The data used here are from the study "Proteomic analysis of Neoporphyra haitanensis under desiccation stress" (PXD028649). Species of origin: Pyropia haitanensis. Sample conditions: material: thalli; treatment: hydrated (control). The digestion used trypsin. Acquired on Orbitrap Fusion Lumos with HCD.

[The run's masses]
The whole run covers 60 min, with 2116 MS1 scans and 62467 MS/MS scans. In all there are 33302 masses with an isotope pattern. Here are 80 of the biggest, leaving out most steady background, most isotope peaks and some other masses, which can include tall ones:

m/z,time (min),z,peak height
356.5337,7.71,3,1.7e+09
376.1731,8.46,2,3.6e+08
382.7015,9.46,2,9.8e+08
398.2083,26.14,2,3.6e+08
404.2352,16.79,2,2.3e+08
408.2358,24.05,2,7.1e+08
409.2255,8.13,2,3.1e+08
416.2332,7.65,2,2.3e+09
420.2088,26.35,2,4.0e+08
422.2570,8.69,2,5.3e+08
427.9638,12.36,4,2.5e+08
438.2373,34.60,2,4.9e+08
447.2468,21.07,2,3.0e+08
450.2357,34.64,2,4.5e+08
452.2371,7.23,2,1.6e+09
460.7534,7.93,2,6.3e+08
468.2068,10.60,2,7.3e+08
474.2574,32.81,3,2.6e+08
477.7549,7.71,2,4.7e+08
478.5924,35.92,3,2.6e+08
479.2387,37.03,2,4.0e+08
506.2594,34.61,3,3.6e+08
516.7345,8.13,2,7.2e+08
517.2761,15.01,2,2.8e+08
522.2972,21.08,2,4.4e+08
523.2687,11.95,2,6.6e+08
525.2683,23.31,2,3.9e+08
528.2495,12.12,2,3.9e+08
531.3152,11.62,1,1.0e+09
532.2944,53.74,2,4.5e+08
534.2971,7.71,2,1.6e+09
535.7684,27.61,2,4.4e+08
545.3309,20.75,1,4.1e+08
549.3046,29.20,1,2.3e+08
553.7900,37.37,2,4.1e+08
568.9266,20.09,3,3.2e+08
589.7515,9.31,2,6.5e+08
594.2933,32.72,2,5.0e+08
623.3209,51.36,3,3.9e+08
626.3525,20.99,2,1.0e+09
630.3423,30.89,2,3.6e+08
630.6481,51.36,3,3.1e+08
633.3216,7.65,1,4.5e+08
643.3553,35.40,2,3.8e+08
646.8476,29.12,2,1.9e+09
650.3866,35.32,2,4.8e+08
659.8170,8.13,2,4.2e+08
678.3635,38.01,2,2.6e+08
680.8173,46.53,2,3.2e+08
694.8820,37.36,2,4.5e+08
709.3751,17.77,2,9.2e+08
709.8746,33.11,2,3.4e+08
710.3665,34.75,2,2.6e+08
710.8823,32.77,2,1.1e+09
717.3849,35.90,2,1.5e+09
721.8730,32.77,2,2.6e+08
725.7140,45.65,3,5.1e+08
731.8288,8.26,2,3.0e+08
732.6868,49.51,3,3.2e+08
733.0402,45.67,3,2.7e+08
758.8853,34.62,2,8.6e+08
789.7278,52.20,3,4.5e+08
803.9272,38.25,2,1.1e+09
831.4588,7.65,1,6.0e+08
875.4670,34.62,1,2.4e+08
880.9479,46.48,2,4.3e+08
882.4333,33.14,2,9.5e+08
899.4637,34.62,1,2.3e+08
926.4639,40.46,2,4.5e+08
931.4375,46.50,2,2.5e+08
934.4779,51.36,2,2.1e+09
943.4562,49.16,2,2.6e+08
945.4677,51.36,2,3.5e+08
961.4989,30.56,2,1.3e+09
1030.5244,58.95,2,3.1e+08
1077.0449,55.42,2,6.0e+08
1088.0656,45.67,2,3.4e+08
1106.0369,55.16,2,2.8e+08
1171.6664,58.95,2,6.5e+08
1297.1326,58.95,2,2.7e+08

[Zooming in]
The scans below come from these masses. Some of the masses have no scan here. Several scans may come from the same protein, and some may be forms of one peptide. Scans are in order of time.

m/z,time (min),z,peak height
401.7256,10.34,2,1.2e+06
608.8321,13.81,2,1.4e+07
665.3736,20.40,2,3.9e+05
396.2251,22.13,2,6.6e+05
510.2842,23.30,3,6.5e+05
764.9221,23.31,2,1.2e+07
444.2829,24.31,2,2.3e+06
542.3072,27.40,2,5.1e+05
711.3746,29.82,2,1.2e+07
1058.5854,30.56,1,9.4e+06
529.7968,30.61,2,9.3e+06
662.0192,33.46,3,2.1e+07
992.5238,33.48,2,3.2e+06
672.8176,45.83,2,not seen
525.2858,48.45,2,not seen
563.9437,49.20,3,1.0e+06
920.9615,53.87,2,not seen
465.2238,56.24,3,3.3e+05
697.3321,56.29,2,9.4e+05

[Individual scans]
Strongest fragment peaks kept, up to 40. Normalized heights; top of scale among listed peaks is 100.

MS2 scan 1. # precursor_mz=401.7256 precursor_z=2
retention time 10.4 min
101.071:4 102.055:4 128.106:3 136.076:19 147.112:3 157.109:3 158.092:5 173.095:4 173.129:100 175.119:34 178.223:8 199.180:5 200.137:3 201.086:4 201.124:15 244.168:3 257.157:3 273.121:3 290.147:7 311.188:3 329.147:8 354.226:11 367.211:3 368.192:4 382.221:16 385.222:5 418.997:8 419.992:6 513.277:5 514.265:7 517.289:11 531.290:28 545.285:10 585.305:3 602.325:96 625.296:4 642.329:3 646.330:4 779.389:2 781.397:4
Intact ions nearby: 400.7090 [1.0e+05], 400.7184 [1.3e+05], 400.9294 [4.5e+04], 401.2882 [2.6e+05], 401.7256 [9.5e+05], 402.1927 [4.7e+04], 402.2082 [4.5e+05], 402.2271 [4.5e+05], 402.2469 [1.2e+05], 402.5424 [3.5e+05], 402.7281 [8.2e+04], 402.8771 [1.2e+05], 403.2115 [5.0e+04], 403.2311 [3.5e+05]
Putative peptide: LSAADAVR (prob. 0.45)
Peaks accounted for: y1-H2O at 157.11 | y1-NH3 at 158.09 | a2 at 173.13 | y1 at 175.12 | b2 at 201.12 | a3 at 244.17 | y2-NH3 at 257.16 | AADA internal at 329.15 | y5-H2O at 513.28 | y5-NH3 at 514.27 | y5 at 531.29 | y6-NH3 at 585.31 | y6 at 602.33

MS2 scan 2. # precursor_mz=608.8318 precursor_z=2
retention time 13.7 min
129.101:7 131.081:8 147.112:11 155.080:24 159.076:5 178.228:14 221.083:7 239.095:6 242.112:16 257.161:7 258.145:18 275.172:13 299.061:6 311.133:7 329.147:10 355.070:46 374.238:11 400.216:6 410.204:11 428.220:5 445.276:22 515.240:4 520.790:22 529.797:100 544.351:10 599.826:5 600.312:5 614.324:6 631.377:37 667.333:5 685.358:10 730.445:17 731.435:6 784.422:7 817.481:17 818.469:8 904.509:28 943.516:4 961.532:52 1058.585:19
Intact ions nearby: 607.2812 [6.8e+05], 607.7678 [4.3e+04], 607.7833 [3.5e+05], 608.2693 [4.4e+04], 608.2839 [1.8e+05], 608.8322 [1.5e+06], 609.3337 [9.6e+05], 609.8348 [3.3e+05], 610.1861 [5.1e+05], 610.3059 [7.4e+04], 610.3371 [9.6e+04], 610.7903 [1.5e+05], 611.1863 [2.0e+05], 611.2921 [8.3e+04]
Putative peptide: GTPGSSVSVAVQK (prob. 0.99)
Peaks accounted for: y1-H2O at 129.10 | a2 at 131.08 | y1 at 147.11 | PG internal at 155.08 | b2 at 159.08 | PGS internal at 242.11 | y2-H2O at 257.16 | y2-NH3 at 258.15 | y2 at 275.17 | PGSS internal at 329.15 | y3 at 374.24 | y4 at 445.28 | y11-H2O 2+ at 520.79 | y11 2+ at 529.80 | y5 at 544.35 | parent-H2O 2+ at 599.83 | parent-NH3 2+ at 600.31 | y6 at 631.38 | y7 at 730.45 | y8 at 817.48 | y9 at 904.51 | y10-H2O at 943.52 | y10 at 961.53 | y11 at 1058.59

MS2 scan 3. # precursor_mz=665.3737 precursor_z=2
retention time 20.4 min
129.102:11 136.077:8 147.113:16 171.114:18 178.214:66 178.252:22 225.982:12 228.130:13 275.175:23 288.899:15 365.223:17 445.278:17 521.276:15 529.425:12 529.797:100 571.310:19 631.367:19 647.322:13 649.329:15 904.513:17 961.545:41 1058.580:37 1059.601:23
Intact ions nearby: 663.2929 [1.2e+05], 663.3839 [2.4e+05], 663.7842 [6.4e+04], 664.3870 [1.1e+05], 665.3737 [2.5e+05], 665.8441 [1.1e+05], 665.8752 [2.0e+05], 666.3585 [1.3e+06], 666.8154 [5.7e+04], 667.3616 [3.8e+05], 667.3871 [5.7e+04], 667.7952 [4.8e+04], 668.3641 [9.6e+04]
Relative to scan 2, the neutral mass is about 113.08 Da heavier. Shared peaks include scan 2's y1, y2, y4, y6, y9, y10, y11 and y11 2+.
Putative peptide: LGTPGSSVSVAVQK (prob. 0.99)
Peaks accounted for: y1-H2O at 129.10 | y1 at 147.11 | b2 at 171.11 | y2 at 275.18 | y4 at 445.28 | y11-NH3 2+ at 521.28 | y11 2+ at 529.80 | y12-H2O 2+ at 571.31 | y6 at 631.37 | y9 at 904.51 | y10 at 961.55 | y11 at 1058.58

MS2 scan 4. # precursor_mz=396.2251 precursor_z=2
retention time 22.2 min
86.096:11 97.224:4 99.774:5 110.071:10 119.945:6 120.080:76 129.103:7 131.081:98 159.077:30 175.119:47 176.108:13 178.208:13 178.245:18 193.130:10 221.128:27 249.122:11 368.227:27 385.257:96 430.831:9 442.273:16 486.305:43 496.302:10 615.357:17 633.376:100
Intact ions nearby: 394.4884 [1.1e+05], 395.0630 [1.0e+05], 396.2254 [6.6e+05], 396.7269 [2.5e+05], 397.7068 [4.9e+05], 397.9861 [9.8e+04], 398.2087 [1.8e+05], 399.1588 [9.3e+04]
Putative peptide: SAFTPLR (prob. 0.90)
Peaks accounted for: Imm-L/I at 86.10 | Imm-F at 120.08 | a2 at 131.08 | b2 at 159.08 | y1 at 175.12 | FT-CO internal at 221.13 | FT internal at 249.12 | y3-NH3 at 368.23 | y3 at 385.26 | y4 at 486.31 | y5-H2O at 615.36 | y5 at 633.38

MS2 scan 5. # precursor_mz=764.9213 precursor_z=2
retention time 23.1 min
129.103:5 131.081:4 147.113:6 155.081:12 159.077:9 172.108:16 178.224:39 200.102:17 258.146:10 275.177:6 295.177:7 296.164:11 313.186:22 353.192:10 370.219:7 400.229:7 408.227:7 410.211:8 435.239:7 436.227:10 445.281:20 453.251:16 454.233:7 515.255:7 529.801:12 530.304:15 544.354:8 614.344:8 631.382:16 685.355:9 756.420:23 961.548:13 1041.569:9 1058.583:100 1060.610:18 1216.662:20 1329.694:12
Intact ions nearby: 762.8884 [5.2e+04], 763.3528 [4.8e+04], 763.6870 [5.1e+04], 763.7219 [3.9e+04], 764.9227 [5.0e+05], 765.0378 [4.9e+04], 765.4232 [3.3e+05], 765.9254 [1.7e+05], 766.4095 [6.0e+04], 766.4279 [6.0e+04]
Relative to scan 3, the neutral mass is about 199.10 Da heavier. Recurring here: scan 3's y1, y2, y4, y6, y10, y11 and y11 2+.
Putative peptide: QALGTPGSSVSVAVQK (prob. 0.99)
Peaks accounted for: y1-H2O at 129.10 | GT-CO internal at 131.08 | y1 at 147.11 | PG internal at 155.08 | GT internal at 159.08 | a2 at 172.11 | b2 at 200.10 | y2-NH3 at 258.15 | y2 at 275.18 | b3-H2O at 295.18 | b3-NH3 at 296.16 | b3 at 313.19 | y8-H2O 2+ at 400.23 | y4 at 445.28 | b5-H2O at 453.25 | b5-NH3 at 454.23 | y11 2+ at 529.80 | y11 2+ M+1 at 530.30 | y5 at 544.35 | y6-NH3 at 614.34 | y6 at 631.38 | parent-NH3 2+ at 756.42 | y10 at 961.55 | y11-NH3 at 1041.57 | y11 at 1058.58 | y13 at 1216.66

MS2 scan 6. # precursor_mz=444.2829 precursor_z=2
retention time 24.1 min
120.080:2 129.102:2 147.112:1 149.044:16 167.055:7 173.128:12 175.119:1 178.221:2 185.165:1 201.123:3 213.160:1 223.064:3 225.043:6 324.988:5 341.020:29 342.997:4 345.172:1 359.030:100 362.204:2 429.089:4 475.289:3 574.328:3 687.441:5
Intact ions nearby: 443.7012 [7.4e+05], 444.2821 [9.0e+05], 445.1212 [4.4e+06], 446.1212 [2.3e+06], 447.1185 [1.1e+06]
Putative peptide: TVLVLNTK (prob. 0.75)
Peaks accounted for: y1-H2O at 129.10 | y1 at 147.11 | a2 at 173.13 | b2 at 201.12 | y3 at 362.20 | y4 at 475.29 | y6 at 687.44

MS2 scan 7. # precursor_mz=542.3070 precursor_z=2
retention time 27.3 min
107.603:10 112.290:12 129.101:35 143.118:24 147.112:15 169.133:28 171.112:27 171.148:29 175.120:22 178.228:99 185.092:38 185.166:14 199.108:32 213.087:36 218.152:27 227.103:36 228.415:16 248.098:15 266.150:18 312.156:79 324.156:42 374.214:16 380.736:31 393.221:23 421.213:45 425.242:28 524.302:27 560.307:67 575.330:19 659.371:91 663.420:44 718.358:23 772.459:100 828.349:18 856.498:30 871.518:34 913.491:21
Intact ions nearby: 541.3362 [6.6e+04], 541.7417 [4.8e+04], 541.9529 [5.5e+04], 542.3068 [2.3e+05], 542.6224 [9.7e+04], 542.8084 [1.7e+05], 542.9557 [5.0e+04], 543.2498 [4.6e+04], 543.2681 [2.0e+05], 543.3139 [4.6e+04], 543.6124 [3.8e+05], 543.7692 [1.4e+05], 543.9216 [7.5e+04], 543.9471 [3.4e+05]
Putative peptide: DPVLVAEAAAK (prob. 0.99)
Peaks accounted for: y1-H2O at 129.10 | VA-CO internal at 143.12 | y1 at 147.11 | VA internal at 171.11 | a2 at 185.09 | b2 at 213.09 | y2 at 218.15 | b3 at 312.16 | b4 at 425.24 | b5 at 524.30 | y6 at 560.31 | y7 at 659.37 | y8 at 772.46 | y9 at 871.52

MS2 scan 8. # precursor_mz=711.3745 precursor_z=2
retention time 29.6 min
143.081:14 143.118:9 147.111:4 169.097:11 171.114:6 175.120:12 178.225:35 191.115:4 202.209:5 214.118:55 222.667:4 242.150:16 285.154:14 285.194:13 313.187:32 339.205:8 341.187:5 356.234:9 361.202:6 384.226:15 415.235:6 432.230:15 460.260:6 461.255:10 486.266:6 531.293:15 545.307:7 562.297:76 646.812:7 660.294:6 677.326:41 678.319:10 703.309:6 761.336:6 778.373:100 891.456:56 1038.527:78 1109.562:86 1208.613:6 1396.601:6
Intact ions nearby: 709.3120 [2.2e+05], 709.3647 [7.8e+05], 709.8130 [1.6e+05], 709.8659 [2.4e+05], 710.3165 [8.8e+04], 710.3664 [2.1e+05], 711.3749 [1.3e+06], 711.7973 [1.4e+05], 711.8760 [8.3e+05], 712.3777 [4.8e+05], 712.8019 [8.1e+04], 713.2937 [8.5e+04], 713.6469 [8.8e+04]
Putative peptide: VAAAAAGATSLEAYR (prob. 0.80)
Peaks accounted for: a2 at 143.12 | b2 at 171.11 | y1 at 175.12 | AAA internal at 214.12 | b3 at 242.15 | AAAA internal at 285.15 | a4 at 285.19 | b4 at 313.19 | b5 at 384.23 | y10 at 1038.53 | y11 at 1109.56

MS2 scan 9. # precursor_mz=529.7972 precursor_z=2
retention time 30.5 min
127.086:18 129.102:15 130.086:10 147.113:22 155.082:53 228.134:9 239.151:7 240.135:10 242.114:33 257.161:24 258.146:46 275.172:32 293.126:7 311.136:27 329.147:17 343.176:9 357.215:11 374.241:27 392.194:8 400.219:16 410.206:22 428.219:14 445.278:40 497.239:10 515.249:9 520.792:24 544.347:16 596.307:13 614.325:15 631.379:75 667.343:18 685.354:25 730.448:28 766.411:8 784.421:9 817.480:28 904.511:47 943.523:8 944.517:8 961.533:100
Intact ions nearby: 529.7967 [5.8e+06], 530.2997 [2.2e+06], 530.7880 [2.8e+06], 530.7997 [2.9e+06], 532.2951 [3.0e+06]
Compared with scan 2, this peptide measures about 158.07 Da lighter. Recurring here: that scan's y3, y4, y5, y6, y7, y8, y9 and y10.
Putative peptide: PGSSVSVAVQK (prob. 0.99)
Peaks accounted for: a2 at 127.09 | y1-H2O at 129.10 | y1-NH3 at 130.09 | y1 at 147.11 | b2 at 155.08 | VQ internal at 228.13 | b3 at 242.11 | y2-H2O at 257.16 | y2-NH3 at 258.15 | y2 at 275.17 | b4-H2O at 311.14 | b4 at 329.15 | y3-NH3 at 357.22 | y3 at 374.24 | a5 at 400.22 | b5-H2O at 410.21 | b5 at 428.22 | y4 at 445.28 | b6-H2O at 497.24 | b6 at 515.25 | parent-H2O 2+ at 520.79 | y5 at 544.35 | b7-H2O at 596.31 | y6 at 631.38 | b8-H2O at 667.34 | b8 at 685.35 | y7 at 730.45 | b9-H2O at 766.41 | b9 at 784.42 | y8 at 817.48 | y9 at 904.51 | y10-H2O at 943.52 | y10-NH3 at 944.52 | y10 at 961.53

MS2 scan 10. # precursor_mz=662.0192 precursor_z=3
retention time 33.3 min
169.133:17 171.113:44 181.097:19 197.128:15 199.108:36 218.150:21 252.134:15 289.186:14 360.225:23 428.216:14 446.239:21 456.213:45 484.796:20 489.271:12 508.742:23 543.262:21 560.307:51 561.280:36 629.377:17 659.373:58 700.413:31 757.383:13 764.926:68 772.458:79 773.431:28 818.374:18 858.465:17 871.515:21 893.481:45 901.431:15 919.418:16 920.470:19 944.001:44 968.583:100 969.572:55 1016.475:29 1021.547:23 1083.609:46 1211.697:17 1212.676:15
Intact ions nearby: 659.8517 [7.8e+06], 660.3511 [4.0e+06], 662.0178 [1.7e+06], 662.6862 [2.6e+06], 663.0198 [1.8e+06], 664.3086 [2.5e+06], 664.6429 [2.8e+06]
Relative to scan 7, this peptide measures about 900.44 Da heavier. The peaks in common include that scan's y2, y6, y7, y8 and y9.
Putative peptide: PTAGEPGYKDPVLVAEAAAK (prob. 0.99)
Peaks accounted for: PV-CO internal at 169.13 | a2 at 171.11 | b2-H2O at 181.10 | PV internal at 197.13 | b2 at 199.11 | y2 at 218.15 | b3-H2O at 252.13 | y3 at 289.19 | y4 at 360.23 | a5 at 428.22 | PGYK internal at 446.24 | b5 at 456.21 | y10 2+ at 484.80 | y5 at 489.27 | b10 2+ at 508.74 | y6 at 560.31 | y7 at 659.37 | y15 2+ at 764.93 | y8 at 772.46 | y9 at 871.52 | y18 2+ at 893.48 | b9 at 901.43 | y19 2+ at 944.00 | y10 at 968.58 | b10 at 1016.48 | y11 at 1083.61 | y12 at 1211.70

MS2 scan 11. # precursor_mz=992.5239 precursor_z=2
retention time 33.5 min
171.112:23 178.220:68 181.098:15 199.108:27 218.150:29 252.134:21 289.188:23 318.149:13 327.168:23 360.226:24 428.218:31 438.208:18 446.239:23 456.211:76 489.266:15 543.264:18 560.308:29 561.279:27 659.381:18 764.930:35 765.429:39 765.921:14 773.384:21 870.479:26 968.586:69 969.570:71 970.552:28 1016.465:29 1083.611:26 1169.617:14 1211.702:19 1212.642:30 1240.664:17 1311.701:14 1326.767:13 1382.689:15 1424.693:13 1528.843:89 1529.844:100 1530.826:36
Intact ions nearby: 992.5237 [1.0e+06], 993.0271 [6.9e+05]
Same neutral mass as scan 10, in a different charge state and at about the same time. The peaks in common include scan 10's y4, y5, y6, y7, y10, y11, y12 and y15 2+.
Putative peptide: PTAGEPGYKDPVLVAEAAAK (prob. 0.99)
Peaks accounted for: a2 at 171.11 | b2-H2O at 181.10 | b2 at 199.11 | y2 at 218.15 | b3-H2O at 252.13 | y3 at 289.19 | PGY internal at 318.15 | b4 at 327.17 | y4 at 360.23 | a5 at 428.22 | PGYK internal at 446.24 | b5 at 456.21 | y5 at 489.27 | y6 at 560.31 | y7 at 659.38 | y15 2+ at 764.93 | y15 2+ M+1 at 765.43 | y10 at 968.59 | b10 at 1016.47 | y11 at 1083.61 | y12 at 1211.70 | y15 at 1528.84 | y15 M+1 at 1529.84

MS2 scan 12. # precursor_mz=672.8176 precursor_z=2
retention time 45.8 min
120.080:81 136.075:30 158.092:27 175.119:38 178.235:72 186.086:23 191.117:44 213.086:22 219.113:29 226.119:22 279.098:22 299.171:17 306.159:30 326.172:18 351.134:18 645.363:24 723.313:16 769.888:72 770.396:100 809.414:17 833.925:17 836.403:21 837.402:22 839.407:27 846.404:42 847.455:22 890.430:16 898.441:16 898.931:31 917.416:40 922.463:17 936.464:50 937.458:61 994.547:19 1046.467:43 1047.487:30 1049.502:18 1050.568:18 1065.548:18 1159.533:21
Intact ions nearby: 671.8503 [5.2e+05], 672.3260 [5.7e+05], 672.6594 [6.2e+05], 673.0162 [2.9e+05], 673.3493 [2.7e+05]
Putative peptide: NALEAYVYDMR (prob. 0.80)
Peaks accounted for: Imm-Y at 136.08 | a2 at 158.09 | y1 at 175.12 | b2 at 186.09 | b3 at 299.17 | y2 at 306.16 | y7 at 917.42 | y8 at 1046.47 | y9 at 1159.53

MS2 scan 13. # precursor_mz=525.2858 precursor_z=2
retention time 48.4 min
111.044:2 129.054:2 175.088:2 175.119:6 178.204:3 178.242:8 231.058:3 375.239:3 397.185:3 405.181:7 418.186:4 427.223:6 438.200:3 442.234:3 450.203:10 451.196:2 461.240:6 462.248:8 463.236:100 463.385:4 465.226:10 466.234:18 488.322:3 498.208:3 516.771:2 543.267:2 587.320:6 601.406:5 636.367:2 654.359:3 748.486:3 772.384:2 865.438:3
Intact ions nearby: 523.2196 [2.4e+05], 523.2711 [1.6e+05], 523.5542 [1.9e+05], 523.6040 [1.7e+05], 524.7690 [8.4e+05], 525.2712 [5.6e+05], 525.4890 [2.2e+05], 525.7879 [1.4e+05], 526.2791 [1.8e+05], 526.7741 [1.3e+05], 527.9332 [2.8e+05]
Putative peptide: DDAFLILSR (prob. 0.90)
Peaks accounted for: y1 at 175.12 | b2 at 231.06 | y3 at 375.24 | y4 at 488.32 | parent-NH3 2+ at 516.77 | y5 at 601.41 | y6 at 748.49

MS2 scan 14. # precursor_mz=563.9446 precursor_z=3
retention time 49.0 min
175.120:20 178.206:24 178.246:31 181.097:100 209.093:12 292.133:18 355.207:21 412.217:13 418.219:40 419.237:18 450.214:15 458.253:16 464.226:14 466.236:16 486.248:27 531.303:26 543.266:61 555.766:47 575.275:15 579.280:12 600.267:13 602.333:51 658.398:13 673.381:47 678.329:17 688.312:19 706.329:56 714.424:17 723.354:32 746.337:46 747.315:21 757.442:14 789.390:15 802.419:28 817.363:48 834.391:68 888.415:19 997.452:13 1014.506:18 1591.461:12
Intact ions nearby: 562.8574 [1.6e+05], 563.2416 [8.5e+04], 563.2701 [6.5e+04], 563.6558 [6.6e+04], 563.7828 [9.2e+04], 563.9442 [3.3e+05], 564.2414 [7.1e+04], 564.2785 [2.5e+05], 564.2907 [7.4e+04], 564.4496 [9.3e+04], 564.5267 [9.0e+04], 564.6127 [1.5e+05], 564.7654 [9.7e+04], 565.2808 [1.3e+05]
Putative peptide: HFFADAGAAEAALGWR (prob. 0.99)
Peaks accounted for: y1 at 175.12 | y3 at 418.22 | y4 at 531.30 | b5-H2O at 600.27 | y5 at 602.33 | y6 at 673.38 | b7 at 746.34 | y7 at 802.42 | b8 at 817.36 | b9 at 888.42

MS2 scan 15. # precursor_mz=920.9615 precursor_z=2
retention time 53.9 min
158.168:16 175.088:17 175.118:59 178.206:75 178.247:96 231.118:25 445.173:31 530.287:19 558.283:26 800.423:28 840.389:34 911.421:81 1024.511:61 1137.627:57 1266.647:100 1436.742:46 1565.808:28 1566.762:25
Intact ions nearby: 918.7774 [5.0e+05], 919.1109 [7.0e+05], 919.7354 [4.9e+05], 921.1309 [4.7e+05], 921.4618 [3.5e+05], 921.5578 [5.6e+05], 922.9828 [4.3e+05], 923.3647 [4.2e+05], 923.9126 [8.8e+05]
Putative peptide: QFEGIELIASENFTSR (prob. 0.90)
Peaks accounted for: y1 at 175.12 | b4-NH3 at 445.17 | y7 at 840.39 | y8 at 911.42 | y9 at 1024.51 | y11 at 1266.65 | y13 at 1436.74 | y14 at 1565.81

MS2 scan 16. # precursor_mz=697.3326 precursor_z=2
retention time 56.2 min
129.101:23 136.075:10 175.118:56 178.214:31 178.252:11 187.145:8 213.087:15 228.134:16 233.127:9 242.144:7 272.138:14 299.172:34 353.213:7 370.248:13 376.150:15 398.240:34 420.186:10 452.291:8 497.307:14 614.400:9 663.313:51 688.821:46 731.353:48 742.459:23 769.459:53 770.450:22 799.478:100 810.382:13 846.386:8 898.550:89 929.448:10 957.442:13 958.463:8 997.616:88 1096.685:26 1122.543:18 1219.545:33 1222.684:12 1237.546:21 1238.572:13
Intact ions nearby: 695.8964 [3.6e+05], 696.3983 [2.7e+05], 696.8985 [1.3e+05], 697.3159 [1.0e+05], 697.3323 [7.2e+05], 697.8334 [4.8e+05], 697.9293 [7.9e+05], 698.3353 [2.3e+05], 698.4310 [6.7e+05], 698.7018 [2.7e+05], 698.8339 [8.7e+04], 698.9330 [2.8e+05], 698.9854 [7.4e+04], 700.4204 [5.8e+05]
Putative peptide: RDYLDFFFDR (prob. 0.99)
Peaks accounted for: Imm-Y at 136.08 | y1 at 175.12 | b2 at 272.14 | y3-NH3 at 420.19 | b5 at 663.31 | parent-NH3 2+ at 688.82 | y5 at 731.35 | b6 at 810.38 | y6 at 846.39 | b7 at 957.44 | y8 at 1122.54 | b9 at 1219.55 | y9 at 1237.55

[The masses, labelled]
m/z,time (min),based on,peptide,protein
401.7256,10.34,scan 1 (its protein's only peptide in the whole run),LSAADAVR (only a guess),"Uncharacterized protein (A0ACC3CDR4), if the peptide is right (rests on one peptide)"
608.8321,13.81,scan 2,GTPGSSVSVAVQK,cpcB
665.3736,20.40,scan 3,LGTPGSSVSVAVQK,cpcB
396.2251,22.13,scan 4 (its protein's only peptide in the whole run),SAFTPLR,Uncharacterized protein (A0ACC3BMB4) (rests on one peptide)
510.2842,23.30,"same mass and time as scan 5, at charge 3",QALGTPGSSVSVAVQK,cpcB
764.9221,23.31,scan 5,QALGTPGSSVSVAVQK,cpcB
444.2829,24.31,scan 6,TVLVLNTK (uncertain),"Uncharacterized protein (A0ACC3BJT6), if the peptide is right"
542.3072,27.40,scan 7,DPVLVAEAAAK,Uncharacterized protein (A0ACC3CGY7)
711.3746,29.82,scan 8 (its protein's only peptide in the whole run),VAAAAAGATSLEAYR (uncertain),"Uncharacterized protein (A0ACC3CIB8), if the peptide is right (rests on one peptide)"
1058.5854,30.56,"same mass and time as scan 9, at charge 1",PGSSVSVAVQK,cpcB
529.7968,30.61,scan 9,PGSSVSVAVQK,cpcB
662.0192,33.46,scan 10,PTAGEPGYKDPVLVAEAAAK,Uncharacterized protein (A0ACC3CGY7)
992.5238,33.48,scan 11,PTAGEPGYKDPVLVAEAAAK,Uncharacterized protein (A0ACC3CGY7)
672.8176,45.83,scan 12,NALEAYVYDMR (uncertain),"Uncharacterized protein (A0ACC3CDX1), if the peptide is right"
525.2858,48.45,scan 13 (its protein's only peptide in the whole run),DDAFLILSR,Uncharacterized protein (A0ACC3BTB1) (rests on one peptide)
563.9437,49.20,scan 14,HFFADAGAAEAALGWR,Uncharacterized protein (A0ACC3BJT6)
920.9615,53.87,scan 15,QFEGIELIASENFTSR,glycine hydroxymethyltransferase (A0A344TB00)
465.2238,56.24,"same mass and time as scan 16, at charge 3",RDYLDFFFDR,Uncharacterized protein (A0ACC3BJT6)
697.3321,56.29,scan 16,RDYLDFFFDR,Uncharacterized protein (A0ACC3BJT6)

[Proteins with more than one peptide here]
- Scans 2, 3, 5 and 9: 4 peptides of C-phycocyanin beta chain (cpcB, Q1XDB0, Pyropia yezoensis). These scans cover residues 118-133 of its 172 residues.
- Scans 7, 10 and 11: 2 peptides of Uncharacterized protein (I4F81_011908, A0ACC3CGY7, Pyropia yezoensis). These scans cover residues 120-139 of its 192 residues.
- Scans 14 and 16: 2 peptides of Uncharacterized protein (I4F81_000831, A0ACC3BJT6, Pyropia yezoensis). These scans cover residues 243-252 and 351-366 of its 412 residues. Scan 6 may belong here too.